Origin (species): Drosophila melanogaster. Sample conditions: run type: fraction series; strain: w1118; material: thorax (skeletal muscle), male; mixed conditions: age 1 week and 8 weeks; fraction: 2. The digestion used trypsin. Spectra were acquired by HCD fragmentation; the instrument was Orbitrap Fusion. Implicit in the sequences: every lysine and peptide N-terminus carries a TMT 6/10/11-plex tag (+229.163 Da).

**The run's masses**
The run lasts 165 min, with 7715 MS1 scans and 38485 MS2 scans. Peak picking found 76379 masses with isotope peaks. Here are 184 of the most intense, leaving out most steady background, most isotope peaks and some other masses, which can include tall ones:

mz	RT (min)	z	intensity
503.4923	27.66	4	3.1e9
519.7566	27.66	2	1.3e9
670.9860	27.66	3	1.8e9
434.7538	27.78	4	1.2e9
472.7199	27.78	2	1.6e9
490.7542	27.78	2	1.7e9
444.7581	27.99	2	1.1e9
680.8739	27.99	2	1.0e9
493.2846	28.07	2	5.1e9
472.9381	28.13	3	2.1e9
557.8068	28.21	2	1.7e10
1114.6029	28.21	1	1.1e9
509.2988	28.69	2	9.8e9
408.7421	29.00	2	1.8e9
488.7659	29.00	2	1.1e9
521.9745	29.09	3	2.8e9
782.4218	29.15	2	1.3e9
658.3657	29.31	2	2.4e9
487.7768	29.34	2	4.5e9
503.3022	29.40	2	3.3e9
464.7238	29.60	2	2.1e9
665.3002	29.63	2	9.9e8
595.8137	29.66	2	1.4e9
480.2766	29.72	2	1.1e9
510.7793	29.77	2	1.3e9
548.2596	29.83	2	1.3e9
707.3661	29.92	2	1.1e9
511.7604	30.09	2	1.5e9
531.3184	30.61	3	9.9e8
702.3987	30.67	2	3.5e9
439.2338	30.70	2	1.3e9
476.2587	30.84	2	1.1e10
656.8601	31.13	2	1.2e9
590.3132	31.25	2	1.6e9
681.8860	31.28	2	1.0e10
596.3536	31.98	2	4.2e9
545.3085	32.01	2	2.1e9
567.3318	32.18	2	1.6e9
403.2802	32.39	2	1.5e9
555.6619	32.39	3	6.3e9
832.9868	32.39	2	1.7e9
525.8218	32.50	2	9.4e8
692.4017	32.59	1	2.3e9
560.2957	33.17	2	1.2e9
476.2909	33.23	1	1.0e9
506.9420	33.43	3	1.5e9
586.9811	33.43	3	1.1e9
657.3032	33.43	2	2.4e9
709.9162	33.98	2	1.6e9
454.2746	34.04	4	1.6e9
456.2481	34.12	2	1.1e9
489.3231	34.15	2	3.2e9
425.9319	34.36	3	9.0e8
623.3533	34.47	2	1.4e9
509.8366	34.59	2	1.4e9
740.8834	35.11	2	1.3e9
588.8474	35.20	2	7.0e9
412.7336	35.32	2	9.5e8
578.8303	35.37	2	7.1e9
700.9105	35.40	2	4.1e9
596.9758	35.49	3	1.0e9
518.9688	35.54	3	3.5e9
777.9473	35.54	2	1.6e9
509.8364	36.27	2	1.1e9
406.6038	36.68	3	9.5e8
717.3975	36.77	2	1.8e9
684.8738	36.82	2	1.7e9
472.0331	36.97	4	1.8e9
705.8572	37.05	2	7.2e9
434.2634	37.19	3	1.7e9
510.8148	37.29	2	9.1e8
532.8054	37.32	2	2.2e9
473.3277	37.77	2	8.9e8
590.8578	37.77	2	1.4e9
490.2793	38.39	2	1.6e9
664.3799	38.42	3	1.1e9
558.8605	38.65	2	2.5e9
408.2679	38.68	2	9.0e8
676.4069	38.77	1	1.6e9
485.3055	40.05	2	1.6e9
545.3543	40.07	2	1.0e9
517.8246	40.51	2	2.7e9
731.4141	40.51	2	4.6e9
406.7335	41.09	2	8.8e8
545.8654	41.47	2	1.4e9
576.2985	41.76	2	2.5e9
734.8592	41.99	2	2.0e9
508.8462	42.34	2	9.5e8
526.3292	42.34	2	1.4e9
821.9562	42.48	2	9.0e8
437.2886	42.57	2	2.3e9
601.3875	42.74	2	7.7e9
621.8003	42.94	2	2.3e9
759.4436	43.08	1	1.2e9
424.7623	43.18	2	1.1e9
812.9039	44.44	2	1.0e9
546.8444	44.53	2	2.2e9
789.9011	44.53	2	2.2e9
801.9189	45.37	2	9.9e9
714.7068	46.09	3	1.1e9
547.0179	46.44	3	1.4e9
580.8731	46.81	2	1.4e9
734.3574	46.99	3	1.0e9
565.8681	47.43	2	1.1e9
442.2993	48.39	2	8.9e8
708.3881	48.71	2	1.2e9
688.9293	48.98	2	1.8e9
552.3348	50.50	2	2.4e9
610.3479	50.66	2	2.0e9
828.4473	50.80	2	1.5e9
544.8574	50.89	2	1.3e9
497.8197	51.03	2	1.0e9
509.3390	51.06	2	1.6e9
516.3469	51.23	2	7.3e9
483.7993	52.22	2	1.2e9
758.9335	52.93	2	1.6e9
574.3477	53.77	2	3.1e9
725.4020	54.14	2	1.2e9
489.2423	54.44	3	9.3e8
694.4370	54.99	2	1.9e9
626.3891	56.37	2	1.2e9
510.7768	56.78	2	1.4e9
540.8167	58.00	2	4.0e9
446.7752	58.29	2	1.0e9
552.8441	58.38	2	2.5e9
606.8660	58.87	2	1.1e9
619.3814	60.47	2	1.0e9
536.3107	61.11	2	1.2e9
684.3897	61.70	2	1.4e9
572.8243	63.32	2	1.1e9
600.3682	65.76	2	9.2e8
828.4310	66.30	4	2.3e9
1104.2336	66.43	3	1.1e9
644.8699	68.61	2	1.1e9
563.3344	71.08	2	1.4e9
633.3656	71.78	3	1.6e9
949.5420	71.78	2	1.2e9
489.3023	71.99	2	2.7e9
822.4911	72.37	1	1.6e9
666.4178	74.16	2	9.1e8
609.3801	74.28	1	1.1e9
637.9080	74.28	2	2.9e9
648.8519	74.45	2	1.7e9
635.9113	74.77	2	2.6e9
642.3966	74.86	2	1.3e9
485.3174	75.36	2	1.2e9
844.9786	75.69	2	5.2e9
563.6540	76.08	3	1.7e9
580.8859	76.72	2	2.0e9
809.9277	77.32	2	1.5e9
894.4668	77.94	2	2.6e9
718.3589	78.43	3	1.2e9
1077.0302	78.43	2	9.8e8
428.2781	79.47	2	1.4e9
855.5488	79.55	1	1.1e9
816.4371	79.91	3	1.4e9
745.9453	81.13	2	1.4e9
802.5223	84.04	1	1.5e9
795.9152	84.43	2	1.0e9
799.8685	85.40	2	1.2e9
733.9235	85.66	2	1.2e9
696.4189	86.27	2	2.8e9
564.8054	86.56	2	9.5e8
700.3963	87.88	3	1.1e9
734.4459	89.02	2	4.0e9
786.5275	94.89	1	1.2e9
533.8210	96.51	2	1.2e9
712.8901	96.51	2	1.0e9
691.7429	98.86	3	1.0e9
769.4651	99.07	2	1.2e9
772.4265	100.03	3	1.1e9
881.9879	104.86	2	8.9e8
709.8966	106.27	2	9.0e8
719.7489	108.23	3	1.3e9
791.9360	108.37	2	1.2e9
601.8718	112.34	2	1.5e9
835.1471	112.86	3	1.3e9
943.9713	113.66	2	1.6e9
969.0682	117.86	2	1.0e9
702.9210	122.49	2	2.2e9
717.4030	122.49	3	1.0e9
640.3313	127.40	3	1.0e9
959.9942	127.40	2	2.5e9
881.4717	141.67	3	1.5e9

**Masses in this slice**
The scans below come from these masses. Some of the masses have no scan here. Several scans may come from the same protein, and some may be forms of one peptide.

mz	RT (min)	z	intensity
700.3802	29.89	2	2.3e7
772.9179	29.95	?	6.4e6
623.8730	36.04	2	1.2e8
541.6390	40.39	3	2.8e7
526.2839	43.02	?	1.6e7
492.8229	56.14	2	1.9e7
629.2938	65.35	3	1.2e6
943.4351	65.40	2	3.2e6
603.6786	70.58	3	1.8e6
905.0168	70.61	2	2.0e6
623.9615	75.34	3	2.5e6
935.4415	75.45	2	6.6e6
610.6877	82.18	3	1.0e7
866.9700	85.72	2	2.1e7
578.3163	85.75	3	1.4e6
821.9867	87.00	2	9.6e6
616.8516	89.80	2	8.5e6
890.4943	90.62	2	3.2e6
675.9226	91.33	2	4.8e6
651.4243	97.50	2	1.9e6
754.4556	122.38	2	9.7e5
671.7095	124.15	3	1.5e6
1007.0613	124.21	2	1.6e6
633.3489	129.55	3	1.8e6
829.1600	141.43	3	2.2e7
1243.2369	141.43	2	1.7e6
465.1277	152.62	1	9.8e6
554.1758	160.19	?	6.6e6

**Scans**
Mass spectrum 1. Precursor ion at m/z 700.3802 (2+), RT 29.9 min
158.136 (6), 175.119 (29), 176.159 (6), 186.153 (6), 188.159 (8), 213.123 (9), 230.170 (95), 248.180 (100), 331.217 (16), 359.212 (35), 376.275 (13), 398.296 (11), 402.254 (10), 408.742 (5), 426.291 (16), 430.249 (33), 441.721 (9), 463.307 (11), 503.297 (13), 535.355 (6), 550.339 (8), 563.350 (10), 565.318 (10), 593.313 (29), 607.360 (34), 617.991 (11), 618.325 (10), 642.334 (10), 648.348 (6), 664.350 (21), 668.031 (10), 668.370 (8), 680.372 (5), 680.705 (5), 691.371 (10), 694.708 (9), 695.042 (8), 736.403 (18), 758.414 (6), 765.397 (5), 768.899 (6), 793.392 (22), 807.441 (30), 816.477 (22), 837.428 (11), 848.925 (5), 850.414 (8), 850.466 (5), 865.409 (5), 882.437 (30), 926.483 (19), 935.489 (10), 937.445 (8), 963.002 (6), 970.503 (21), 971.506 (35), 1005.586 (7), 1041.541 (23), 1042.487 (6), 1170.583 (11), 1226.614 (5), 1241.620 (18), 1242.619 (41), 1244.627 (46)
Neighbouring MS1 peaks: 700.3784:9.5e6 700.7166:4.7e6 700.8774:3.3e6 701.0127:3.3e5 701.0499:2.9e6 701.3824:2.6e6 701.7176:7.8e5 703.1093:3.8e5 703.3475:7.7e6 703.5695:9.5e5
Best candidate: EAYAEGSSK
Assignment confidence: fairly confident
Source protein: WD40 repeat-containing protein SMU1 (Smu1, Q9VE18)
Matched peaks: y(1) 376.275, y(2) 463.307, y(3) 550.339, y(4) 607.360, y(5) 736.403, y(6) 807.441, y(7) 970.503, y(8) 1041.541, b(1) 359.212, b(2) 430.249, b(3) 593.313, b(4) 664.350, b(5) 793.392, b(6) 850.414, b(7) 937.445, a(1) 331.217, a(2) 402.254, a(3) 565.318, a(5) 765.397, prec-18^2+ 691.371, whole tag 230.170

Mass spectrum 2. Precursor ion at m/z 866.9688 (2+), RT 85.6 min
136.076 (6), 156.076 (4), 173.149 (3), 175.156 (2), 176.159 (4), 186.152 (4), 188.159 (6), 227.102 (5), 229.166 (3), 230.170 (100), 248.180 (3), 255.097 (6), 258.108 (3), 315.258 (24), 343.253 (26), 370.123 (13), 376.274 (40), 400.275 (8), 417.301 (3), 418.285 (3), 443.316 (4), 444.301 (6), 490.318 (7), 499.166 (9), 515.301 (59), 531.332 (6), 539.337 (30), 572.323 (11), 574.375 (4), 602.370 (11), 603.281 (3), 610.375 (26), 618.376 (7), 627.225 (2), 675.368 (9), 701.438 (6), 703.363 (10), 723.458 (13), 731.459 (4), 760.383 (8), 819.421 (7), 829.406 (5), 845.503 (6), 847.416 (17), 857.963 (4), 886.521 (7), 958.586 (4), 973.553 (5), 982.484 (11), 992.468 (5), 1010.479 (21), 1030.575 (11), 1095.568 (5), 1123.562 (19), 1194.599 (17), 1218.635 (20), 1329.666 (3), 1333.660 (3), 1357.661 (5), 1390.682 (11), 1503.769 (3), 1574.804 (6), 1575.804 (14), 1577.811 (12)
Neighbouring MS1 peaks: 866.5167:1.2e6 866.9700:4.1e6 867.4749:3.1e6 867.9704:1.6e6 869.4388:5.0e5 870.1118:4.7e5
Best candidate: IGDGMGSYLAYK
Assignment confidence: confident
Source protein: RE32163p (Snx1, Q8MS29)
Matched peaks: y(1) 376.274, y(2) 539.337, y(3) 610.375, y(4) 723.458, y(5) 886.521, y(6) 973.553, y(7) 1030.575, y(9) 1218.635, y(10) 1333.660, y(11) 1390.682, b(1) 343.253, b(2) 400.275, b(3) 515.301, b(4) 572.323, b(5) 703.363, b(6) 760.383, b(7) 847.416, b(8) 1010.479, b(9) 1123.562, b(10) 1194.599, b(11) 1357.661, b(7)-18 829.406, b(8)-18 992.468, a(1) 315.258, a(5) 675.368, a(7) 819.421, a(8) 982.484, a(9) 1095.568, a(11) 1329.666, prec-18^2+ 857.963, Y immonium 136.076, whole tag 230.170

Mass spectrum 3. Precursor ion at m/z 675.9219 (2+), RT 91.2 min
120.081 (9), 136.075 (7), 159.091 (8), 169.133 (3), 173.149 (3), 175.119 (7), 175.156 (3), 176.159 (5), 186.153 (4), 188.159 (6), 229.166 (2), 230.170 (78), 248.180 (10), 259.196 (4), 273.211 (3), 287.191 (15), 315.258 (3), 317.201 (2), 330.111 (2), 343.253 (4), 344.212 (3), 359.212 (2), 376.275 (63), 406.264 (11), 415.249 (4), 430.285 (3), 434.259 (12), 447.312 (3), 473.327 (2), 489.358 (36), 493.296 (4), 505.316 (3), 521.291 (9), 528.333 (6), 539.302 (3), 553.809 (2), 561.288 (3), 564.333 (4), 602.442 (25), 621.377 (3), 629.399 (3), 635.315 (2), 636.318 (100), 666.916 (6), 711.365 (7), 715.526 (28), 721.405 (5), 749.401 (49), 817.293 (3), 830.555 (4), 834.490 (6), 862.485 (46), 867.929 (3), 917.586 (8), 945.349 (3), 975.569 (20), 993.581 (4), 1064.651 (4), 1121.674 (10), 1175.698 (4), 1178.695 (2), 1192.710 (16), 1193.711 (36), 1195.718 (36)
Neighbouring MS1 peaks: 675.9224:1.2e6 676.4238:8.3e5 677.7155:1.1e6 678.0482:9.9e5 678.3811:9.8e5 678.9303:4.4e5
Best candidate: GFSDIIIK
Assignment confidence: confident
Source protein: MIP15508p (CG8907-RA, D3DMM2)
Matched peaks: y(1) 376.275, y(2) 489.358, y(3) 602.442, y(4) 715.526, y(5) 830.555, y(6) 917.586, y(7) 1064.651, b(1) 287.191, b(2) 434.259, b(3) 521.291, b(4) 636.318, b(5) 749.401, b(6) 862.485, b(7) 975.569, a(1) 259.196, a(2) 406.264, a(3) 493.296, a(5) 721.405, a(6) 834.490, prec-18^2+ 666.916, F immonium 120.081, whole tag 230.170

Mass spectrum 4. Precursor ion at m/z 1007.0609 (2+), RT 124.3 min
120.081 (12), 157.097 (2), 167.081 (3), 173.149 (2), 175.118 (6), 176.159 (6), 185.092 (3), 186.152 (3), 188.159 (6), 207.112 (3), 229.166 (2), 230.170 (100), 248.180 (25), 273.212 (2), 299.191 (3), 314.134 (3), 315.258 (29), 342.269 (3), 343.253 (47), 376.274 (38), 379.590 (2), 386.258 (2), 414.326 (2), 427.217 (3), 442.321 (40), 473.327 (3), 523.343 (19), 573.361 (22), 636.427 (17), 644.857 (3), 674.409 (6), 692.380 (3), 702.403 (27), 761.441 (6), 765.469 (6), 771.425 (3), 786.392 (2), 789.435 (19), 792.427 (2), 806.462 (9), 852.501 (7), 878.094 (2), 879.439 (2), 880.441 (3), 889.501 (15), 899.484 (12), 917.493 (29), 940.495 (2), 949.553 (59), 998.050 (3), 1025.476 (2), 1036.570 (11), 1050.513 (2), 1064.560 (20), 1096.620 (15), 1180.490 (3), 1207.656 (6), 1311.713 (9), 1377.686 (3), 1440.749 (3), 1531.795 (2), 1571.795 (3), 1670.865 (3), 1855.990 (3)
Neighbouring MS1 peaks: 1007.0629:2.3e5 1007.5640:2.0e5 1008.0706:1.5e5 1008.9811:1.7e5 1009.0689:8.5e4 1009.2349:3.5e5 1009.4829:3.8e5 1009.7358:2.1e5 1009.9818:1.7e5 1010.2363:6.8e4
Best candidate: IVMESQFPSELFK
Assignment confidence: confident
Source protein: Putative GPI-anchor transamidase (PIG-K, Q8T4E1)
Matched peaks: y(1) 376.274, y(2) 523.343, y(3) 636.427, y(4) 765.469, y(5) 852.501, y(6) 949.553, y(7) 1096.620, y(9) 1311.713, y(10) 1440.749, y(11) 1571.795, y(11)^2+ 786.392, y(12) 1670.865, b(1) 343.253, b(2) 442.321, b(3) 573.361, b(4) 702.403, b(5) 789.435, b(6) 917.493, b(7) 1064.560, b(10) 1377.686, y(8)-17 1207.656, b(5)-18 771.425, b(6)-18 899.484, a(1) 315.258, a(2) 414.326, a(4) 674.409, a(5) 761.441, a(6) 889.501, a(7) 1036.570, prec-18^2+ 998.050, int. PS-28 157.097, int. PS-18 167.081, int. PS 185.092, int. PSE 314.134, int. PSEL 427.217, F immonium 120.081, whole tag 230.170

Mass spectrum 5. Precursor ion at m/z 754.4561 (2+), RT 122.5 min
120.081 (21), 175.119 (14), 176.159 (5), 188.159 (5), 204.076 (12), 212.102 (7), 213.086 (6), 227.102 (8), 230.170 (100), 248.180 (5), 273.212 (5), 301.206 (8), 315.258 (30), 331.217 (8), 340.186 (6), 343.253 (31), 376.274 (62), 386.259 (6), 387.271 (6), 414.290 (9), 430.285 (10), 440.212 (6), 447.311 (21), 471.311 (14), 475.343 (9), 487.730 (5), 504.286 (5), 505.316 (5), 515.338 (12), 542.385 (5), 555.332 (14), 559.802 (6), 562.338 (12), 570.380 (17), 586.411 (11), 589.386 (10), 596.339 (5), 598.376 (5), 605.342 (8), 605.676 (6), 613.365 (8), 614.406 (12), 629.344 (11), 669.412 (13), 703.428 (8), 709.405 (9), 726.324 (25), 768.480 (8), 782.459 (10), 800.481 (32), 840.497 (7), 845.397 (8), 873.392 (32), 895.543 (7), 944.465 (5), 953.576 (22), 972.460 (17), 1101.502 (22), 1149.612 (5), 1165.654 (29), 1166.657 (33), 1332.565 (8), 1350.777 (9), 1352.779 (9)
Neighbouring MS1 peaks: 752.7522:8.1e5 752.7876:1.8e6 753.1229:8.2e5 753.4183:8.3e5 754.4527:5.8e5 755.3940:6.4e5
Best candidate: LPDLNLPELVR
Assignment confidence: fairly confident
Source protein: Protein sprint (spri, Q8MQW8)
Matched peaks: y(1) 175.119, y(3) 387.271, y(5) 613.365, y(7) 840.497, y(8) 953.576, y(10) 1165.654, b(1) 343.253, b(3) 555.332, b(5) 782.459, b(6) 895.543, y(5)-17 596.339, a(1) 315.258, int. LPE 340.186, int. PDLN 440.212, whole tag 230.170, y(10) iso1 1166.657

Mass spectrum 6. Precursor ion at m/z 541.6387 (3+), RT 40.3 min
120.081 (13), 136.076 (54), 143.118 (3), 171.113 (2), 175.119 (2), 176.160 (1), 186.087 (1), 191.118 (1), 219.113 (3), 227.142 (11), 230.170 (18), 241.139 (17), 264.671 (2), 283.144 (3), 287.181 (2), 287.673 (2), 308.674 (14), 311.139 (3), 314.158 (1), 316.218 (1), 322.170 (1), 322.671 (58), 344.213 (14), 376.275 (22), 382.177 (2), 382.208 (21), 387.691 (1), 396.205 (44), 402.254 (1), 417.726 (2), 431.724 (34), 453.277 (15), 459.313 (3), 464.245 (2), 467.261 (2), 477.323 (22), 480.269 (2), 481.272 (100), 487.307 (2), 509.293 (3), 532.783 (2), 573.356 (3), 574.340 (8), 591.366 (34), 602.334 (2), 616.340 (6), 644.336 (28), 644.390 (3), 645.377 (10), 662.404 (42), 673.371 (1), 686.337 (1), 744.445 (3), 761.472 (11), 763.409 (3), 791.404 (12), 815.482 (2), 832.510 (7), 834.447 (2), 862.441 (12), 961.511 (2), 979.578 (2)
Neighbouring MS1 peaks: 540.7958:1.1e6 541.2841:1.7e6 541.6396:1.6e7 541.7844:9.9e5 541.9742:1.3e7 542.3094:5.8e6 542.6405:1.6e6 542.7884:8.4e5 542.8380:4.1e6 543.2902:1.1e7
Best candidate: NHYFAVANTK
Assignment confidence: confident
Source protein: LD32918p (udt, Q9VCI4)
Matched peaks: y(1) 376.275, y(2) 477.323, y(3) 591.366, y(4) 662.404, y(5) 761.472, y(6) 832.510, y(7) 979.578, b(1) 344.213, b(2) 481.272, b(2)^2+ 241.139, b(3) 644.336, b(3)^2+ 322.671, b(4) 791.404, b(4)^2+ 396.205, b(5) 862.441, b(5)^2+ 431.724, b(6) 961.511, y(2)-18 459.313, y(3)-18 573.356, y(3)-17 574.340, y(3)-18^2+ 287.181, y(3)-17^2+ 287.673, y(4)-18 644.390, y(4)-17 645.377, y(5)-17 744.445, y(6)-17 815.482, b(2)-17 464.245, b(3)-17^2+ 314.158, b(4)-17^2+ 387.691, a(1) 316.218, a(2) 453.277, a(3) 616.340, a(4) 763.409, a(5) 834.447, int. AV-28 143.118, int. AV 171.113, int. AN 186.087, int. FA-28 191.118, int. FA 219.113, int. YF-28 283.144, int. YF 311.139, int. YFA 382.177, F immonium 120.081, Y immonium 136.076, whole tag 230.170

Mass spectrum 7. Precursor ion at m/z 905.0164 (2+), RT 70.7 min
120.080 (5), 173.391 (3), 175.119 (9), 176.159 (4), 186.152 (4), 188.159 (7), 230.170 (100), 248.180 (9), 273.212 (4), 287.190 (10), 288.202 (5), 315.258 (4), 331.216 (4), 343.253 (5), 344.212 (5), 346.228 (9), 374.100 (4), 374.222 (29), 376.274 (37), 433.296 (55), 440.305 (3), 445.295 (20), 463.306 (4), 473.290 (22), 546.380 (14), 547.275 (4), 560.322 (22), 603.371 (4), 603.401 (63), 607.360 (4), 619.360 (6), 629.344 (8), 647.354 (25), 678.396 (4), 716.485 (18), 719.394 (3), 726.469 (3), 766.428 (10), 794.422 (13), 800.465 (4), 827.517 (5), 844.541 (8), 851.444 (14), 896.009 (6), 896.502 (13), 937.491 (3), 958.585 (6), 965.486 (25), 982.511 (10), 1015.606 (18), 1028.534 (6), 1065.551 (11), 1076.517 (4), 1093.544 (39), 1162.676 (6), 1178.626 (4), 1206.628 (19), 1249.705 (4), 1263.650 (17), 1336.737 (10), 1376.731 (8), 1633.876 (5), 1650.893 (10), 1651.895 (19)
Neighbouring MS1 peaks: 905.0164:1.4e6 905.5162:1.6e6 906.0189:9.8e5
Best candidate: GSVSSFGNQIGIGK
Assignment confidence: confident
Source protein: Serine/threonine-protein kinase RIO2 (CG11859-RA, C4XVF4)
Matched peaks: y(1) 376.274, y(2) 433.296, y(3) 546.380, y(4) 603.401, y(5) 716.485, y(6) 844.541, y(7) 958.585, y(8) 1015.606, y(9) 1162.676, y(10) 1249.705, y(11) 1336.737, b(1) 287.190, b(2) 374.222, b(3) 473.290, b(4) 560.322, b(5) 647.354, b(6) 794.422, b(7) 851.444, b(8) 965.486, b(9) 1093.544, b(10) 1206.628, b(11) 1263.650, b(12) 1376.731, y(6)-17 827.517, b(5)-18 629.344, b(9)-17 1076.517, a(2) 346.228, a(3) 445.295, a(5) 619.360, a(6) 766.428, a(8) 937.491, a(9) 1065.551, a(10) 1178.626, prec-18^2+ 896.009, prec-17^2+ 896.502, F immonium 120.080, whole tag 230.170

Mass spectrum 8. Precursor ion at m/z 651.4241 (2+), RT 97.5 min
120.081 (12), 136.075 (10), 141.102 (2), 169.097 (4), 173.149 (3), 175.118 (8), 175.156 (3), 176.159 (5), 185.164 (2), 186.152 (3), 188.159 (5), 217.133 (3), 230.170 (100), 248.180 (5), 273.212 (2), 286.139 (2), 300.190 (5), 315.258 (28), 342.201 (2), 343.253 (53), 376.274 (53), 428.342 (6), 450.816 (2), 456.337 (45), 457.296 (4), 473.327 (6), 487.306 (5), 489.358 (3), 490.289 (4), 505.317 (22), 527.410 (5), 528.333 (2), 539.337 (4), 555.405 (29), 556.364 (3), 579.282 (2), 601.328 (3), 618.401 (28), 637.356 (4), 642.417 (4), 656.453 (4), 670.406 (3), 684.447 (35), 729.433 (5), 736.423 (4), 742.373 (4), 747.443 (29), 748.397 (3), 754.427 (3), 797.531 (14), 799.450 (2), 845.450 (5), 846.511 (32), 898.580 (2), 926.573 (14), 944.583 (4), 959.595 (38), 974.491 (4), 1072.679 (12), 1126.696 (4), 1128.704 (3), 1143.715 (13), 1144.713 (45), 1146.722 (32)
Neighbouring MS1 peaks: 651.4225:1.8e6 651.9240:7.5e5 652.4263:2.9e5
Best candidate: LLVELEK
Assignment confidence: tentative
Other possibilities: LIVEIEK (doubtful); ILVELEK (doubtful)
Mass alone cannot separate the I and L versions.
Source protein: MIP15508p (CG8907-RA, D3DMM2)
Matched peaks for the leading candidate: y(1) 376.274, y(2) 505.317, y(3) 618.401, y(4) 747.443, y(5) 846.511, y(6) 959.595, b(1) 343.253, b(2) 456.337, b(3) 555.405, b(4) 684.447, b(5) 797.531, b(6) 926.573, y(2)-18 487.306, y(4)-18 729.433, a(1) 315.258, a(2) 428.342, a(3) 527.410, a(4) 656.453, a(6) 898.580, prec-18^2+ 642.417, int. LVE 342.201, whole tag 230.170

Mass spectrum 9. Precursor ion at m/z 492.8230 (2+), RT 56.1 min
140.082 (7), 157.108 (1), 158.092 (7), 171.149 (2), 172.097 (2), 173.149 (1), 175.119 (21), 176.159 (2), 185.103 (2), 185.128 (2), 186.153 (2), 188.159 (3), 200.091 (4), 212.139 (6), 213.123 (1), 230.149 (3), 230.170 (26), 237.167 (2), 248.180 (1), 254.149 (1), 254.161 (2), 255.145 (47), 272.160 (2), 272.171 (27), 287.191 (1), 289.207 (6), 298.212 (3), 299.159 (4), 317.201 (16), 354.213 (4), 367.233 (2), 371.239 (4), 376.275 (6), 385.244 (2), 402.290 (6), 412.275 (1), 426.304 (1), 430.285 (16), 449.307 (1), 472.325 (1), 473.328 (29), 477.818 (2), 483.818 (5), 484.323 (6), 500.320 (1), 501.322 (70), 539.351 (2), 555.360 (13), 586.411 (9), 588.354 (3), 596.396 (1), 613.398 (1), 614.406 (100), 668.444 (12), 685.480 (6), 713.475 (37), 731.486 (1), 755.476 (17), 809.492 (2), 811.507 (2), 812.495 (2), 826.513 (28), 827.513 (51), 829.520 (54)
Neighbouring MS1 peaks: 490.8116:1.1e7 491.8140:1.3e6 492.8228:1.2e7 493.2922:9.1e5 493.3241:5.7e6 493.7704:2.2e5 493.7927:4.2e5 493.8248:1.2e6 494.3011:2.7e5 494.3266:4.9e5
Best candidate: SIALVPR
Assignment confidence: confident
Source protein: Pre-mRNA-splicing factor RBM22 (Dmel\CG14641, Q95RB1)
Matched peaks: y(1) 175.119, y(2) 272.171, y(3) 371.239, y(4) 484.323, y(5) 555.360, y(6) 668.444, b(1) 317.201, b(2) 430.285, b(3) 501.322, b(4) 614.406, b(5) 713.475, y(1)-18 157.108, y(1)-17 158.092, y(2)-18 254.161, y(2)-17 255.145, y(3)-17 354.213, b(2)-18 412.275, b(4)-18 596.396, a(1) 289.207, a(2) 402.290, a(3) 473.328, a(4) 586.411, a(5) 685.480, prec-18^2+ 483.818, int. IA 185.128, int. IAL 298.212, whole tag 230.170

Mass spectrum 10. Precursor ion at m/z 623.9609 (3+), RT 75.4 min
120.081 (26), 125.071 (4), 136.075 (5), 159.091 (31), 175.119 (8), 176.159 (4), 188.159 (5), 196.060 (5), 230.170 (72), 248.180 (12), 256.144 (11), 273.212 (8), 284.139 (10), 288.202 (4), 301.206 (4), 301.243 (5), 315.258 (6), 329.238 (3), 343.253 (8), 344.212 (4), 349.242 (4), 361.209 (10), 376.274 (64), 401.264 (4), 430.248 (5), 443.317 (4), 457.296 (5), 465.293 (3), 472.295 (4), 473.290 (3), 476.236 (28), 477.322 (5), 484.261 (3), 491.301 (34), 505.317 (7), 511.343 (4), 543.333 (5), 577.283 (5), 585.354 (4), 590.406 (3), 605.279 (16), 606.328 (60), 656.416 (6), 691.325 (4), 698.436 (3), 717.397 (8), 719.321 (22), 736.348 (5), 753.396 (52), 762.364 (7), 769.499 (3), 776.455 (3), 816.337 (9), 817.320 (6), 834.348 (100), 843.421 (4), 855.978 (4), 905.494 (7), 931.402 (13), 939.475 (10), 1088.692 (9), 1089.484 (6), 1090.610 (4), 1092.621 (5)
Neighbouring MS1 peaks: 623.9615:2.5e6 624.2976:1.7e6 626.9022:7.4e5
Best candidate: MDENDPWFDDK
Assignment confidence: confident
Source protein: RE32163p (Snx1, Q8MS29)
Matched peaks: y(1) 376.274, y(2) 491.301, y(3) 606.328, y(4) 753.396, y(5) 939.475, b(1) 361.209, b(2) 476.236, b(3) 605.279, b(4) 719.321, b(5) 834.348, b(6) 931.402, y(2)-18 473.290, b(5)-18 816.337, b(5)-17 817.320, a(3) 577.283, a(4) 691.325, int. PW-28 256.144, int. PW 284.139, F immonium 120.081, W immonium 159.091, whole tag 230.170

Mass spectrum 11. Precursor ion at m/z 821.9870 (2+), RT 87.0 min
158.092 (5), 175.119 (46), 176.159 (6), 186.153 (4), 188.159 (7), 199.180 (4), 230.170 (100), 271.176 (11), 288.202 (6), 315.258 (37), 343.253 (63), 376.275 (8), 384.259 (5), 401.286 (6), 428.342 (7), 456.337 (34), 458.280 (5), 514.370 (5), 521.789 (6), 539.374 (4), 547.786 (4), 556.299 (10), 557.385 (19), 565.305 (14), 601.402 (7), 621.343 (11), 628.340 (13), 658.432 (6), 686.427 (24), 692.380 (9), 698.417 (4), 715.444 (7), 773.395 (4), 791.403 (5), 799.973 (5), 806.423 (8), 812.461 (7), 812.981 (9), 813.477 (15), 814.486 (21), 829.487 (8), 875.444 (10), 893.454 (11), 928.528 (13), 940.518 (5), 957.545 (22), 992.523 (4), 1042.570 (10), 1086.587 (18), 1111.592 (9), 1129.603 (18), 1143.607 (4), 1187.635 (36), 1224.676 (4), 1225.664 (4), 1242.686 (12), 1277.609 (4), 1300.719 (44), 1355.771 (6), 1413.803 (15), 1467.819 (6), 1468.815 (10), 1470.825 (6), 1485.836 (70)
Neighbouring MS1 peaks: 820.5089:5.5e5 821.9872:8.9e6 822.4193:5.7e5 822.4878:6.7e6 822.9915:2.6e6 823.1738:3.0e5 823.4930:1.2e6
Best candidate: LLTEQNNSLLLR
Assignment confidence: confident
Source protein: Accessory gland-specific peptide 26Aa (Acp26Aa, P10333)
Matched peaks: y(1) 175.119, y(2) 288.202, y(3) 401.286, y(4) 514.370, y(5) 601.402, y(6) 715.444, y(7) 829.487, y(8) 957.545, y(9) 1086.587, y(10) 1187.635, y(11) 1300.719, b(1) 343.253, b(2) 456.337, b(3) 557.385, b(4) 686.427, b(5) 814.486, b(6) 928.528, b(7) 1042.570, b(8) 1129.603, b(9) 1242.686, b(10) 1355.771, y(1)-17 158.092, y(2)-17 271.176, y(3)-17 384.259, y(6)-17 698.417, y(7)-17 812.461, y(8)-17 940.518, b(3)-18 539.374, b(8)-18 1111.592, b(9)-18 1224.676, b(9)-17 1225.664, a(1) 315.258, a(2) 428.342, a(4) 658.432, prec-18^2+ 812.981, prec-17^2+ 813.477, whole tag 230.170

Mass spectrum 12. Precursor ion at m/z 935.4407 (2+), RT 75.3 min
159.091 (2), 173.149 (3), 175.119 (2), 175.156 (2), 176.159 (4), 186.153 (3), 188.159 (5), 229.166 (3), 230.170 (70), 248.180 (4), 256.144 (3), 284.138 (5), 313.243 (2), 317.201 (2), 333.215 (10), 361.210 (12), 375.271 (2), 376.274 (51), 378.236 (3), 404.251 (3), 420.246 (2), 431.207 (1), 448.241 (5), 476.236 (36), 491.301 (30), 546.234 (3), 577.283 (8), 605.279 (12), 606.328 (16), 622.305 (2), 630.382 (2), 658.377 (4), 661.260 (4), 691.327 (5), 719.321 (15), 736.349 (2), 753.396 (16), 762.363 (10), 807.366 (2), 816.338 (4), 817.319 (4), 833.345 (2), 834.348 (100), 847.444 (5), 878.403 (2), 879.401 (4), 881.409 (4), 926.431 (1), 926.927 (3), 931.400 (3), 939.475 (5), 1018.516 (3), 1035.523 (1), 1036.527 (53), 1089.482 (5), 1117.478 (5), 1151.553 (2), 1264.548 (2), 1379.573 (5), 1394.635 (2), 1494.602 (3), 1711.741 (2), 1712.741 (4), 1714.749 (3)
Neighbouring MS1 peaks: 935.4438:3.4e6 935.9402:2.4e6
Same neutral mass as scan 10, in a different charge state and at about the same time. Recurring here: that scan's b(4), b(5), b(6), y(1), y(2), y(3), y(4) and y(5).
Best candidate: MDENDPWFDDK
Assignment confidence: confident
Source protein: RE32163p (Snx1, Q8MS29)
Matched peaks: y(1) 376.274, y(2) 491.301, y(3) 606.328, y(4) 753.396, y(5) 939.475, y(6) 1036.527, y(7) 1151.553, y(9) 1394.635, b(1) 361.210, b(2) 476.236, b(3) 605.279, b(4) 719.321, b(5) 834.348, b(6) 931.400, b(7) 1117.478, b(8) 1264.548, b(9) 1379.573, b(10) 1494.602, y(6)-18 1018.516, b(5)-18 816.338, b(5)-17 817.319, a(1) 333.215, a(2) 448.241, a(3) 577.283, a(4) 691.327, a(7) 1089.482, prec-18^2+ 926.431, prec-17^2+ 926.927, int. PW-28 256.144, int. PW 284.138, int. PWF 431.207, int. DPWF 546.234, int. PWFDD 661.260, W immonium 159.091, whole tag 230.170

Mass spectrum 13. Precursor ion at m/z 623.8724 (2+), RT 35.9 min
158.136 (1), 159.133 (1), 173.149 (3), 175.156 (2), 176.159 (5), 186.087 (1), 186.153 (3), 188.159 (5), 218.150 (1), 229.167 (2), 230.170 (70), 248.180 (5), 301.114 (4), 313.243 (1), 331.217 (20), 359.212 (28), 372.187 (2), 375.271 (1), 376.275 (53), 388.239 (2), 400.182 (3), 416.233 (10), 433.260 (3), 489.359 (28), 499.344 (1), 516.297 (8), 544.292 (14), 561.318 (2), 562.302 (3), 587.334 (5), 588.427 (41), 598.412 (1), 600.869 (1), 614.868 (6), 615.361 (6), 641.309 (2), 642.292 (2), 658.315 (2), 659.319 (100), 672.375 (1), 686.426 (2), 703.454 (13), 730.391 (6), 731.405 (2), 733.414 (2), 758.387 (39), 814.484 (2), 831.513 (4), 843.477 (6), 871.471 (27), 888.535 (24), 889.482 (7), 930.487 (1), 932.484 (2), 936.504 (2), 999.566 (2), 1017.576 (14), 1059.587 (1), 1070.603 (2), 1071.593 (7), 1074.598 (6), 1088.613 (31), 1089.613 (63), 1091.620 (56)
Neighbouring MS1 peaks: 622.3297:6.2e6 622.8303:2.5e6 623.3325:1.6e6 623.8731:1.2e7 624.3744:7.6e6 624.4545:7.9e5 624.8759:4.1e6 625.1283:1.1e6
Best candidate: EGQDVIK
Assignment confidence: confident
Source protein: FI17510p1 (Dmel\CG9917, Q9VXH7)
Matched peaks: y(1) 376.275, y(2) 489.359, y(3) 588.427, y(4) 703.454, y(5) 831.513, y(6) 888.535, b(1) 359.212, b(2) 416.233, b(3) 544.292, b(4) 659.319, b(5) 758.387, b(6) 871.471, y(4)-17 686.426, y(5)-17 814.484, b(4)-18 641.309, b(4)-17 642.292, a(1) 331.217, a(2) 388.239, a(3) 516.297, a(5) 730.391, a(6) 843.477, prec-18^2+ 614.868, prec-17^2+ 615.361, int. GQ 186.087, int. GQD 301.114, int. GQDV 400.182, whole tag 230.170

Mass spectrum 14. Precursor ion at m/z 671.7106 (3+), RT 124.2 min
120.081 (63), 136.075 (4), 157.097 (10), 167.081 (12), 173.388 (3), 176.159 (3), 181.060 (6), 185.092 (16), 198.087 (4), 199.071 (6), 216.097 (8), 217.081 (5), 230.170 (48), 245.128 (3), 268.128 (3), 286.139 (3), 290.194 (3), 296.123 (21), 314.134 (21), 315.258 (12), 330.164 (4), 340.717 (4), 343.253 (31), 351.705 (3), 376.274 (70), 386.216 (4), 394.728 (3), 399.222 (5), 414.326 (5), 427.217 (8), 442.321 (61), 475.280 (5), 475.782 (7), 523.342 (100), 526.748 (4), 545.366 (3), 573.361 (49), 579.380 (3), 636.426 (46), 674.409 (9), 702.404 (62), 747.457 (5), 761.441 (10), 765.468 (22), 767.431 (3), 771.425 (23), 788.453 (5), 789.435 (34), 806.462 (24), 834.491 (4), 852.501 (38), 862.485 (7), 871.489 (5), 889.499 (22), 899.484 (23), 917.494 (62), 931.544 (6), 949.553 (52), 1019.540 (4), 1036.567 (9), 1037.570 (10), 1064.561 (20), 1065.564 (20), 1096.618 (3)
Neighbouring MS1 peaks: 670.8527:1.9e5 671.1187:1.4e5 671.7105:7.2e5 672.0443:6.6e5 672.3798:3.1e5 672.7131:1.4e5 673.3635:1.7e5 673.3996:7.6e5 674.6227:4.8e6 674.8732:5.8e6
The same neutral mass as scan 4, in a different charge state and at about the same time. Shared peaks include that scan's b(7), y(1), y(2), y(3), y(4), y(5), y(6) and y(7).
Best candidate: IVMESQFPSELFK
Assignment confidence: confident
Source protein: Putative GPI-anchor transamidase (PIG-K, Q8T4E1)
Matched peaks: y(1) 376.274, y(2) 523.342, y(3) 636.426, y(4) 765.468, y(5) 852.501, y(6) 949.553, y(6)^2+ 475.280, y(7) 1096.618, b(1) 343.253, b(2) 442.321, b(3) 573.361, b(4) 702.404, b(5) 789.435, b(6) 917.494, b(7) 1064.561, y(4)-18 747.457, y(5)-18 834.491, y(6)-18 931.544, b(5)-18 771.425, b(6)-18 899.484, a(1) 315.258, a(2) 414.326, a(3) 545.366, a(4) 674.409, a(5) 761.441, a(6) 889.499, a(7) 1036.567, int. PS-28 157.097, int. PS-18 167.081, int. PS 185.092, int. SQ-18 198.087, int. ES-18 199.071, int. SQ 216.097, int. ES 217.081, int. FP 245.128, int. PSE-18 296.123, int. PSE 314.134, int. SEL 330.164, int. PSEL 427.217, F immonium 120.081, whole tag 230.170, a(7) iso1 1037.570, b(7) iso1 1065.564

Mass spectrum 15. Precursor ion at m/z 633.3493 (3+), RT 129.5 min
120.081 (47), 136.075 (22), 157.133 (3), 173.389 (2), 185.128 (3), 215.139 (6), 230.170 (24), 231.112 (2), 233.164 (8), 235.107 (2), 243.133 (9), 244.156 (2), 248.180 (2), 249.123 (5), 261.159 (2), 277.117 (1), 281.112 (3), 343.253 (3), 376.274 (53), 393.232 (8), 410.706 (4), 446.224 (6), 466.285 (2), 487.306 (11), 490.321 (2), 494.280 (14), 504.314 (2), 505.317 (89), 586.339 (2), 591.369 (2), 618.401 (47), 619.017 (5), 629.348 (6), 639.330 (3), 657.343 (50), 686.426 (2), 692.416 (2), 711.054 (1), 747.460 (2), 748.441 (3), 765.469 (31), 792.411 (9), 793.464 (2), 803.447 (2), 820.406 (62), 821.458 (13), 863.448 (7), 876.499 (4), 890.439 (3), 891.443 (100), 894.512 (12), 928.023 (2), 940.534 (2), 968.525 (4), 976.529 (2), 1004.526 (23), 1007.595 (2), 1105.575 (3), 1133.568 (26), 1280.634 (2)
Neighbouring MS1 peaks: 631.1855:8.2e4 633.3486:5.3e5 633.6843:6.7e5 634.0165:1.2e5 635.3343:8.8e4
Best candidate: YTYYALEFLEK
Assignment confidence: confident
Source protein: Putative GPI-anchor transamidase (PIG-K, Q8T4E1)
Matched peaks: y(1) 376.274, y(2) 505.317, y(3) 618.401, y(4) 765.469, y(5) 894.512, y(6) 1007.595, b(1) 393.232, b(2) 494.280, b(3) 657.343, b(4) 820.406, b(5) 891.443, b(6) 1004.526, b(7) 1133.568, b(8) 1280.634, y(2)-18 487.306, y(2)-18^2+ 244.156, y(4)-18 747.460, y(4)-17 748.441, y(5)-18 876.499, b(3)-18 639.330, a(2) 466.285, a(3) 629.348, a(4) 792.411, a(5) 863.448, a(6) 976.529, a(7) 1105.575, int. AL-28 157.133, int. AL 185.128, int. LE-28 215.139, int. FL-28 233.164, int. YA 235.107, int. LE 243.133, int. EF-28 249.123, int. FL 261.159, int. EF 277.117, F immonium 120.081, Y immonium 136.075, whole tag 230.170

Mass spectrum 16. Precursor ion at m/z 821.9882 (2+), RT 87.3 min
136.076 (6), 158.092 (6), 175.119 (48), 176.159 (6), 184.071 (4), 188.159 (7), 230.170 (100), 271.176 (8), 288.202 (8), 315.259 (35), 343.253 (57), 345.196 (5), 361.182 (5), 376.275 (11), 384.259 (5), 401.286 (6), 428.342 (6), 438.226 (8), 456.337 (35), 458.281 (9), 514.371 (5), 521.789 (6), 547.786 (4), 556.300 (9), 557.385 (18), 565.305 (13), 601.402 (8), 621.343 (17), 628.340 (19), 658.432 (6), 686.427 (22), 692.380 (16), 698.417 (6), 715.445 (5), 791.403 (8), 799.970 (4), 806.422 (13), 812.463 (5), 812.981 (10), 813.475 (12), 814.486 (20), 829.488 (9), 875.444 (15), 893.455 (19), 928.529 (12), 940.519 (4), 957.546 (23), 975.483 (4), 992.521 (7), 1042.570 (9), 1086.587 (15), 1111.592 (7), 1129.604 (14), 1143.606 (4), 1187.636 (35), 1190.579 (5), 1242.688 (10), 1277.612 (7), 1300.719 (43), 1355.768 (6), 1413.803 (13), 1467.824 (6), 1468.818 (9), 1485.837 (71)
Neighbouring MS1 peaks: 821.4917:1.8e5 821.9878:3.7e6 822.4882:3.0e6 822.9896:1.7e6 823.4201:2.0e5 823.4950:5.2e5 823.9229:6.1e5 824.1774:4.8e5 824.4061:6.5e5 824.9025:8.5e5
The same precursor as scan 11 and at about the same time. Shared peaks include that scan's y(4), y(5), y(6), y(7), y(8), y(9), y(10) and y(11).
Best candidate: LLTEQNNSLLLR
Assignment confidence: confident
Source protein: Accessory gland-specific peptide 26Aa (Acp26Aa, P10333)
Matched peaks: y(1) 175.119, y(2) 288.202, y(3) 401.286, y(4) 514.371, y(5) 601.402, y(6) 715.445, y(7) 829.488, y(8) 957.546, y(9) 1086.587, y(10) 1187.636, y(11) 1300.719, b(1) 343.253, b(2) 456.337, b(3) 557.385, b(4) 686.427, b(5) 814.486, b(6) 928.529, b(7) 1042.570, b(8) 1129.604, b(9) 1242.688, b(10) 1355.768, y(1)-17 158.092, y(2)-17 271.176, y(3)-17 384.259, y(6)-17 698.417, y(7)-17 812.463, y(8)-17 940.519, b(8)-18 1111.592, a(1) 315.259, a(2) 428.342, a(4) 658.432, prec-18^2+ 812.981, prec-17^2+ 813.475, whole tag 230.170

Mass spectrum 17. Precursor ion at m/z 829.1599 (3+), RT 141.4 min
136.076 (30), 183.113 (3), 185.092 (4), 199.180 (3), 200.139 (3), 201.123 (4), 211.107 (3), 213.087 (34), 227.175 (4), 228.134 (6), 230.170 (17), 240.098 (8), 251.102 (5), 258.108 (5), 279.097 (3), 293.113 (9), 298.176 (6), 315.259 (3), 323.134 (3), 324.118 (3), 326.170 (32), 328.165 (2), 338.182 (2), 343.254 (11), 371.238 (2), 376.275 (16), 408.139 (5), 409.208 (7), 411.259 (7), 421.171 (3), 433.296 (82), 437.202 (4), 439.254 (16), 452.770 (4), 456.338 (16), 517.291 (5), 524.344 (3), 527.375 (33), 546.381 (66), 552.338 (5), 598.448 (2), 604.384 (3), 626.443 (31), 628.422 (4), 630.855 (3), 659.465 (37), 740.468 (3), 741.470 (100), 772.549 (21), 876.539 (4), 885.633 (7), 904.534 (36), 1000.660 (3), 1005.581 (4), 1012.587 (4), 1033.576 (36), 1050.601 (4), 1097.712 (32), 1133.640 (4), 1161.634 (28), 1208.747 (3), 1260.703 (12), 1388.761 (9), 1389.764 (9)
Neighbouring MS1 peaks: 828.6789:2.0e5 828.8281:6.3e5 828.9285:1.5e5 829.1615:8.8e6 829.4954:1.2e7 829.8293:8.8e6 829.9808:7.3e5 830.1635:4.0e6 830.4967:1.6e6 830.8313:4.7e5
Best candidate: LLAVDYEQVQPDILILGK
Assignment confidence: confident
Source protein: Ornithine aminotransferase, mitochondrial (Oat, Q9VW26)
Matched peaks: y(1) 376.275, y(2) 433.296, y(3) 546.381, y(4) 659.465, y(5) 772.549, y(6) 885.633, y(7) 1000.660, y(8) 1097.712, b(1) 343.254, b(2) 456.338, b(3) 527.375, b(4) 626.443, b(5) 741.470, b(6) 904.534, b(7) 1033.576, b(8) 1161.634, b(9) 1260.703, b(10) 1388.761, y(9)-17 1208.747, y(9)-18^2+ 604.384, a(1) 315.259, a(4) 598.448, a(6) 876.539, a(7) 1005.581, a(8) 1133.640, int. PD-28 185.092, int. IL-28 199.180, int. QV-28 200.139, int. PD 213.087, int. IL 227.175, int. QV 228.134, int. EQ-18 240.098, int. DY-28 251.102, int. EQ 258.108, int. DY 279.097, int. YE 293.113, int. PDI 326.170, int. DYE 408.139, int. YEQ 421.171, int. PDIL 439.254, int. PDILI 552.338, Y immonium 136.076, whole tag 230.170, b(10) iso1 1389.764

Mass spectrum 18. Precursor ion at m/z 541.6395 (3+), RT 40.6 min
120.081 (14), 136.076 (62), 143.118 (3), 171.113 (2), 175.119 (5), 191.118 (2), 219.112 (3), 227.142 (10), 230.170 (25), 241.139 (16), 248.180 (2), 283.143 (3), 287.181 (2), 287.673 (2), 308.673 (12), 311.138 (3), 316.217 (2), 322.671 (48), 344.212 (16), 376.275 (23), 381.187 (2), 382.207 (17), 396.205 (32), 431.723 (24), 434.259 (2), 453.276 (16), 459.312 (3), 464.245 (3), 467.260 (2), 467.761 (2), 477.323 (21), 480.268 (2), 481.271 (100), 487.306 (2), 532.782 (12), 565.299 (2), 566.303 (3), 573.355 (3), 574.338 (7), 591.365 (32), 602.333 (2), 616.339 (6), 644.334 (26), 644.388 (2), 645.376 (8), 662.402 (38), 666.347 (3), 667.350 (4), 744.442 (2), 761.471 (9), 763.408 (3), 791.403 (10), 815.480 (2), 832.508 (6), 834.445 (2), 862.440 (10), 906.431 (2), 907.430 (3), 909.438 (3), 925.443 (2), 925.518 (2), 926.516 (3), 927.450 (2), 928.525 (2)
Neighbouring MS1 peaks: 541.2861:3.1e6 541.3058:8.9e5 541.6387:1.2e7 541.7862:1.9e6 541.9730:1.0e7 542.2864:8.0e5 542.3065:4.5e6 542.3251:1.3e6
The same precursor as scan 6 and at about the same time. The peaks in common include scan 6's b(5), b(5)^2+, y(1), y(2), y(3), y(4), y(5) and y(6).
Best candidate: NHYFAVANTK
Assignment confidence: confident
Source protein: LD32918p (udt, Q9VCI4)
Matched peaks: y(1) 376.275, y(2) 477.323, y(3) 591.365, y(4) 662.402, y(5) 761.471, y(6) 832.508, b(1) 344.212, b(2) 481.271, b(2)^2+ 241.139, b(3) 644.334, b(3)^2+ 322.671, b(4) 791.403, b(4)^2+ 396.205, b(5) 862.440, b(5)^2+ 431.723, y(2)-18 459.312, y(3)-18 573.355, y(3)-17 574.338, y(3)-18^2+ 287.181, y(3)-17^2+ 287.673, y(4)-18 644.388, y(4)-17 645.376, y(5)-17 744.442, y(6)-17 815.480, b(2)-17 464.245, a(1) 316.217, a(2) 453.276, a(3) 616.339, a(4) 763.408, a(5) 834.445, int. AV-28 143.118, int. AV 171.113, int. FA-28 191.118, int. FA 219.112, int. YF-28 283.143, int. YF 311.138, F immonium 120.081, Y immonium 136.076, whole tag 230.170

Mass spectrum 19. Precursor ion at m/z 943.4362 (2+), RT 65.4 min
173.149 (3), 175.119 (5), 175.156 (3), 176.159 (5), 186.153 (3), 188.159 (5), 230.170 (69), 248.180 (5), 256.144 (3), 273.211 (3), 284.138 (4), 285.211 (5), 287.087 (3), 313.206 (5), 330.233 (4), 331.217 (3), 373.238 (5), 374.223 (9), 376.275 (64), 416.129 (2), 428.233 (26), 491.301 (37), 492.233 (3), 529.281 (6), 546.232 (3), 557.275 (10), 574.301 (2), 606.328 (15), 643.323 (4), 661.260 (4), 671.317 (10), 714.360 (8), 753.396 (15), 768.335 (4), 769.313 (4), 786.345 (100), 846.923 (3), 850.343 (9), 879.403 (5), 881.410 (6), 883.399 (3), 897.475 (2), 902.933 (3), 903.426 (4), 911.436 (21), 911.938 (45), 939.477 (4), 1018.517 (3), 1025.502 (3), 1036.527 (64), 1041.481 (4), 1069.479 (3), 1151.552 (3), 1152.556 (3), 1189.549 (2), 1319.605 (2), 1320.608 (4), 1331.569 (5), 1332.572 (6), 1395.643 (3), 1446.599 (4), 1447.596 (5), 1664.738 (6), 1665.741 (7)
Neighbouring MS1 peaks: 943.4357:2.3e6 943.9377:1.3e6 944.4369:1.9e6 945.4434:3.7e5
Relative to scan 12, this peptide measures about 15.99 Da heavier. Shared peaks include that scan's y(1), y(2), y(3), y(4), y(5), y(6) and y(7). Moved by the same mass: scan 12's b(2) to 492.233, b(5) to 850.343.
Best candidate: M[Oxidation]DENDPWFDDK
Assignment confidence: confident
Source protein: RE32163p (Snx1, Q8MS29)
Matched peaks: y(1) 376.275, y(2) 491.301, y(3) 606.328, y(4) 753.396, y(5) 939.477, y(6) 1036.527, y(7) 1151.552, b(2) 492.233, b(5) 850.343, y(6)-18 1018.517, b(2)-64 428.233, b(3)-64 557.275, b(4)-64 671.317, b(5)-64 786.345, b(6)-64 883.399, b(7)-64 1069.479, b(9)-64 1331.569, b(10)-64 1446.599, prec-64^2+ 911.436, int. DPWF 546.232, int. PWFDD 661.260, whole tag 230.170, prec-64^2+ iso1 911.938, y(7) iso1 1152.556, b(9)-64 iso1 1332.572, b(10)-64 iso1 1447.596

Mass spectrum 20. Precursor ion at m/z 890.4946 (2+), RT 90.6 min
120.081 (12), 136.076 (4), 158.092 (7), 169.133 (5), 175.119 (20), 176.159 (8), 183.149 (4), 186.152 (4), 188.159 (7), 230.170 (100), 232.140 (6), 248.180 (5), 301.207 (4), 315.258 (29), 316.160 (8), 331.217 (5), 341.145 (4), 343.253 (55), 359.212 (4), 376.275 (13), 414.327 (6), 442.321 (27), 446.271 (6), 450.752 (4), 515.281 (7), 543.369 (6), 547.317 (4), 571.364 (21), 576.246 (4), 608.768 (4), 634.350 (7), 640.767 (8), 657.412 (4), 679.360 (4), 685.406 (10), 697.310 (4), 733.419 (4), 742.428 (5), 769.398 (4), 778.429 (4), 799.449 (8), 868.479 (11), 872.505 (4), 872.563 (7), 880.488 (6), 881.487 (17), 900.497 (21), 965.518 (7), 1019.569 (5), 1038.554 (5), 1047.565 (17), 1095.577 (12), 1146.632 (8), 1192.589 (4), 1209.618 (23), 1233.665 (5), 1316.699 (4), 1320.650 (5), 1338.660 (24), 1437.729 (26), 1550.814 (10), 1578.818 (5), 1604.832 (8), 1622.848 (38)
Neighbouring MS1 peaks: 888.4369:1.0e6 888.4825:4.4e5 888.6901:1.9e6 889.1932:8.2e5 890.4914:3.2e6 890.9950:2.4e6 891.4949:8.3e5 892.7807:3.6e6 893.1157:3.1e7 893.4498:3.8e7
Best candidate: LVENGGTFVSTLTGR
Assignment confidence: confident
Source protein: Accessory gland protein Acp29AB (Acp29AB, O46197)
Matched peaks: y(1) 175.119, y(2) 232.140, y(4) 446.271, y(5) 547.317, y(6) 634.350, y(7) 733.419, y(8) 880.488, y(10) 1038.554, y(11) 1095.577, y(12) 1209.618, y(13) 1338.660, y(14) 1437.729, b(1) 343.253, b(2) 442.321, b(3) 571.364, b(4) 685.406, b(5) 742.428, b(6) 799.449, b(7) 900.497, b(8) 1047.565, b(9) 1146.632, b(10) 1233.665, y(1)-17 158.092, y(3)-17 316.160, y(12)-17 1192.589, y(13)-18 1320.650, b(11)-18 1316.699, a(1) 315.258, a(2) 414.327, a(3) 543.369, a(4) 657.412, a(7) 872.505, a(8) 1019.569, prec-18^2+ 881.487, F immonium 120.081, whole tag 230.170

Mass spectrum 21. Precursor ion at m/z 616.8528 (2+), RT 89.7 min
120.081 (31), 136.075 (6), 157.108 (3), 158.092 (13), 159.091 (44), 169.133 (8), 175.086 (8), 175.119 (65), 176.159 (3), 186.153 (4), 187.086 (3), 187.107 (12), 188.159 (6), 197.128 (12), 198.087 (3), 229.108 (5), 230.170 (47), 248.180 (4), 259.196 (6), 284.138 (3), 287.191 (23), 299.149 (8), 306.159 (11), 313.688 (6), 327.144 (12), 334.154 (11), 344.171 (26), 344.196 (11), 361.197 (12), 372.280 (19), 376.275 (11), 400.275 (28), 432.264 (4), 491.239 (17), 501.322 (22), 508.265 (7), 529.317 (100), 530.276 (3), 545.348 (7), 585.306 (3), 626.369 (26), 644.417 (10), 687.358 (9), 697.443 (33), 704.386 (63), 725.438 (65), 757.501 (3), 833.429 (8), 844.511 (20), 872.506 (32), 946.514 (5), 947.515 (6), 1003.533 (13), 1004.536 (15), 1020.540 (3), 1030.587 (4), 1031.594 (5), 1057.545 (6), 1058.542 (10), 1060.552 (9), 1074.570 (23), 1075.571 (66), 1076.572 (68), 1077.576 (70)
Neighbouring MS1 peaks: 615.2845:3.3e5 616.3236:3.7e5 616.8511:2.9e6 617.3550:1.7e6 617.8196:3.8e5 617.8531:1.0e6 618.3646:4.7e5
Best candidate: GLEPVFWR
Assignment confidence: confident
Source protein: SD08549p (Dmel\CG7943, Q7K483)
Matched peaks: y(1) 175.119, y(2) 361.197, y(3) 508.265, y(5) 704.386, y(6) 833.429, y(7) 946.514, b(1) 287.191, b(2) 400.275, b(3) 529.317, b(4) 626.369, b(5) 725.438, b(6) 872.506, y(1)-18 157.108, y(1)-17 158.092, y(2)-17 344.171, y(3)-17 491.239, y(5)-17 687.358, a(1) 259.196, a(2) 372.280, a(3) 501.322, a(5) 697.443, a(6) 844.511, int. PV-28 169.133, int. PV 197.128, int. FW-28 306.159, int. FW 334.154, int. PVF 344.196, int. PVFW 530.276, F immonium 120.081, W immonium 159.091, whole tag 230.170

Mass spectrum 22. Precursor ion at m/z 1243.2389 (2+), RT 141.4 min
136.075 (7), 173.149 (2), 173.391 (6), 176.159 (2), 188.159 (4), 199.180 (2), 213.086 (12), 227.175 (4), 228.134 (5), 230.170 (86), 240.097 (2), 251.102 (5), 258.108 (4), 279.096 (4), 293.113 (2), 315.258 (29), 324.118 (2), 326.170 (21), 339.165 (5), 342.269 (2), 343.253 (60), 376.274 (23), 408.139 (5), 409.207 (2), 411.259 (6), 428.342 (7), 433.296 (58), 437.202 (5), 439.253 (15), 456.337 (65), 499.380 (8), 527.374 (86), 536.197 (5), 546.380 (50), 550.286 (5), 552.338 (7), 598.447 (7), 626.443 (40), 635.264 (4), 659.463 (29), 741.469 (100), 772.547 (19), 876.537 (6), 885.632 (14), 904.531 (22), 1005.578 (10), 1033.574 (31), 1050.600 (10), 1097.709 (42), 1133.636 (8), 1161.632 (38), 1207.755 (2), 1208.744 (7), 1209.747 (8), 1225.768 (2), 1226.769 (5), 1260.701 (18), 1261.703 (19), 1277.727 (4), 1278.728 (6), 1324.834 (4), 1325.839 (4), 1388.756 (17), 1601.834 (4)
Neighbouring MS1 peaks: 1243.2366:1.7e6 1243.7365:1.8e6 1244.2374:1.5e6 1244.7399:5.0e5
Same neutral mass as scan 17, at another charge and at about the same time. Shared peaks include that scan's b(10), y(1), y(2), y(3), y(4), y(5), y(6) and y(8).
Best candidate: LLAVDYEQVQPDILILGK
Assignment confidence: confident
Source protein: Ornithine aminotransferase, mitochondrial (Oat, Q9VW26)
Matched peaks: y(1) 376.274, y(2) 433.296, y(3) 546.380, y(4) 659.463, y(5) 772.547, y(6) 885.632, y(8) 1097.709, y(9) 1225.768, y(10) 1324.834, b(1) 343.253, b(2) 456.337, b(3) 527.374, b(4) 626.443, b(5) 741.469, b(6) 904.531, b(7) 1033.574, b(8) 1161.632, b(9) 1260.701, b(10) 1388.756, y(9)-18 1207.755, y(9)-17 1208.744, a(1) 315.258, a(2) 428.342, a(3) 499.380, a(4) 598.447, a(6) 876.537, a(7) 1005.578, a(8) 1133.636, int. IL-28 199.180, int. PD 213.086, int. IL 227.175, int. QV 228.134, int. EQ-18 240.097, int. DY-28 251.102, int. EQ 258.108, int. DY 279.096, int. YE 293.113, int. PDI 326.170, int. DYE 408.139, int. PDIL 439.253, int. DYEQ 536.197, int. PDILI 552.338, Y immonium 136.075, whole tag 230.170, y(9)-17 iso1 1209.747, b(9) iso1 1261.703, y(10) iso1 1325.839

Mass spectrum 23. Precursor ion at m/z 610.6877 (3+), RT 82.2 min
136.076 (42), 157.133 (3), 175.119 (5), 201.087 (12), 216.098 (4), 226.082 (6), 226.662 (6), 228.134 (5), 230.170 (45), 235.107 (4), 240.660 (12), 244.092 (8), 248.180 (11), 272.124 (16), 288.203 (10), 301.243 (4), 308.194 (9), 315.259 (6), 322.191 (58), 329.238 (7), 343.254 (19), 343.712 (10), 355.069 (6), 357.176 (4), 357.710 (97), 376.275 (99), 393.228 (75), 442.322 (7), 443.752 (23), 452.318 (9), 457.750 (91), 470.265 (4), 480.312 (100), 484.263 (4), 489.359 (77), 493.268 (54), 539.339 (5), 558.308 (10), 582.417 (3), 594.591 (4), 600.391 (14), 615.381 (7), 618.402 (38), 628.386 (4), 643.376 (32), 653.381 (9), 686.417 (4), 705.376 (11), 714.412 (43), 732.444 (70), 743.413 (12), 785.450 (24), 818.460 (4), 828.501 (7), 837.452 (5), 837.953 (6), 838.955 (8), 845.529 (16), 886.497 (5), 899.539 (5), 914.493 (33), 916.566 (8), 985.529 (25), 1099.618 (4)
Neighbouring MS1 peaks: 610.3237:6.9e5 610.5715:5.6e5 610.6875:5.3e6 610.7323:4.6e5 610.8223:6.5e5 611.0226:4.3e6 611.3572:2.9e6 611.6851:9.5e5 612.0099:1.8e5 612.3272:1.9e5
Best candidate: LHYAAEALNELK
Assignment confidence: confident
Source protein: MIP15508p (CG8907-RA, D3DMM2)
Matched peaks: y(1) 376.275, y(2) 489.359, y(3) 618.402, y(4) 732.444, y(5) 845.529, y(6) 916.566, b(1) 343.254, b(2) 480.312, b(2)^2+ 240.660, b(3) 643.376, b(3)^2+ 322.191, b(4) 714.412, b(4)^2+ 357.710, b(5) 785.450, b(5)^2+ 393.228, b(6) 914.493, b(6)^2+ 457.750, b(7) 985.529, b(7)^2+ 493.268, y(3)-18 600.391, y(5)-17 828.501, y(6)-17 899.539, y(8)-17 1099.618, b(7)-18^2+ 484.263, a(1) 315.259, a(2) 452.318, a(3) 615.381, a(4) 686.417, a(6) 886.497, int. AE 201.087, int. NE-28 216.098, int. NE-18 226.082, int. LN 228.134, int. YA 235.107, int. NE 244.092, int. AAE 272.124, int. LNE 357.176, Y immonium 136.076, whole tag 230.170

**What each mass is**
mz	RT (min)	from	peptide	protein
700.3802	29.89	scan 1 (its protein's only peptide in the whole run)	EAYAEGSSK	Smu1 (rests on one peptide)
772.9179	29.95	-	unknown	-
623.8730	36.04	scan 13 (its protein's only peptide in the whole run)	EGQDVIK	FI17510p1 (Q9VXH7) (rests on one peptide)
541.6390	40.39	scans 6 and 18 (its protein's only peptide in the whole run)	NHYFAVANTK	udt (rests on one peptide)
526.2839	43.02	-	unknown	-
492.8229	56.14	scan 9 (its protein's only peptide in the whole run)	SIALVPR	Pre-mRNA-splicing factor RBM22 (Q95RB1) (rests on one peptide)
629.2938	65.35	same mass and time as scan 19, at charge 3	M[Oxidation]DENDPWFDDK	Snx1
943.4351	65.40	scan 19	M[Oxidation]DENDPWFDDK	Snx1
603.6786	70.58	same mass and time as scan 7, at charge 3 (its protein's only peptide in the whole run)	GSVSSFGNQIGIGK	Serine/threonine-protein kinase RIO2 (C4XVF4) (rests on one peptide)
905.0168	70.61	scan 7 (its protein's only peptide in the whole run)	GSVSSFGNQIGIGK	Serine/threonine-protein kinase RIO2 (C4XVF4) (rests on one peptide)
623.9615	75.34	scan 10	MDENDPWFDDK	Snx1
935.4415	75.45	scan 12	MDENDPWFDDK	Snx1
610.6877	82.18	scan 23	LHYAAEALNELK	MIP15508p (D3DMM2)
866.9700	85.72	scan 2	IGDGMGSYLAYK	Snx1
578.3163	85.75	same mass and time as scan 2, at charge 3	IGDGMGSYLAYK	Snx1
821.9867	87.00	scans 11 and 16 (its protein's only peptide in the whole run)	LLTEQNNSLLLR	Acp26Aa (rests on one peptide)
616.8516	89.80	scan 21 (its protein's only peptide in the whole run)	GLEPVFWR	SD08549p (Q7K483) (rests on one peptide)
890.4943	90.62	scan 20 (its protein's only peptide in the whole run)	LVENGGTFVSTLTGR	Acp29AB (rests on one peptide)
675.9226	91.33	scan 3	GFSDIIIK	MIP15508p (D3DMM2)
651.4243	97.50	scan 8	LLVELEK (I or L uncertain)	MIP15508p (D3DMM2)
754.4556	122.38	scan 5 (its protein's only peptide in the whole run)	LPDLNLPELVR	spri (rests on one peptide)
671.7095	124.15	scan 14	IVMESQFPSELFK	PIG-K
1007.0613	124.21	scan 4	IVMESQFPSELFK	PIG-K
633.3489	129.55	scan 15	YTYYALEFLEK	PIG-K
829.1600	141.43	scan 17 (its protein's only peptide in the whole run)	LLAVDYEQVQPDILILGK	Oat (rests on one peptide)
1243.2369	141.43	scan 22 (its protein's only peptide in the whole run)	LLAVDYEQVQPDILILGK	Oat (rests on one peptide)
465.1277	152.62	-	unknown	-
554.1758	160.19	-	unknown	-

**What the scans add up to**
- Scans 2, 10, 12 and 19: 2 peptides of RE32163p (Snx1, Q8MS29). These scans cover residues 85-96 and 238-248 of its 458 residues.
- Scans 3, 8 and 23: 3 peptides of MIP15508p (CG8907-RA, D3DMM2). These scans cover residues 72-78, 241-252 and 652-659 of its 732 residues.
- Scans 4, 14 and 15: 2 peptides of Putative GPI-anchor transamidase (PIG-K, Q8T4E1). These scans cover residues 250-260 and 343-355 of its 355 residues.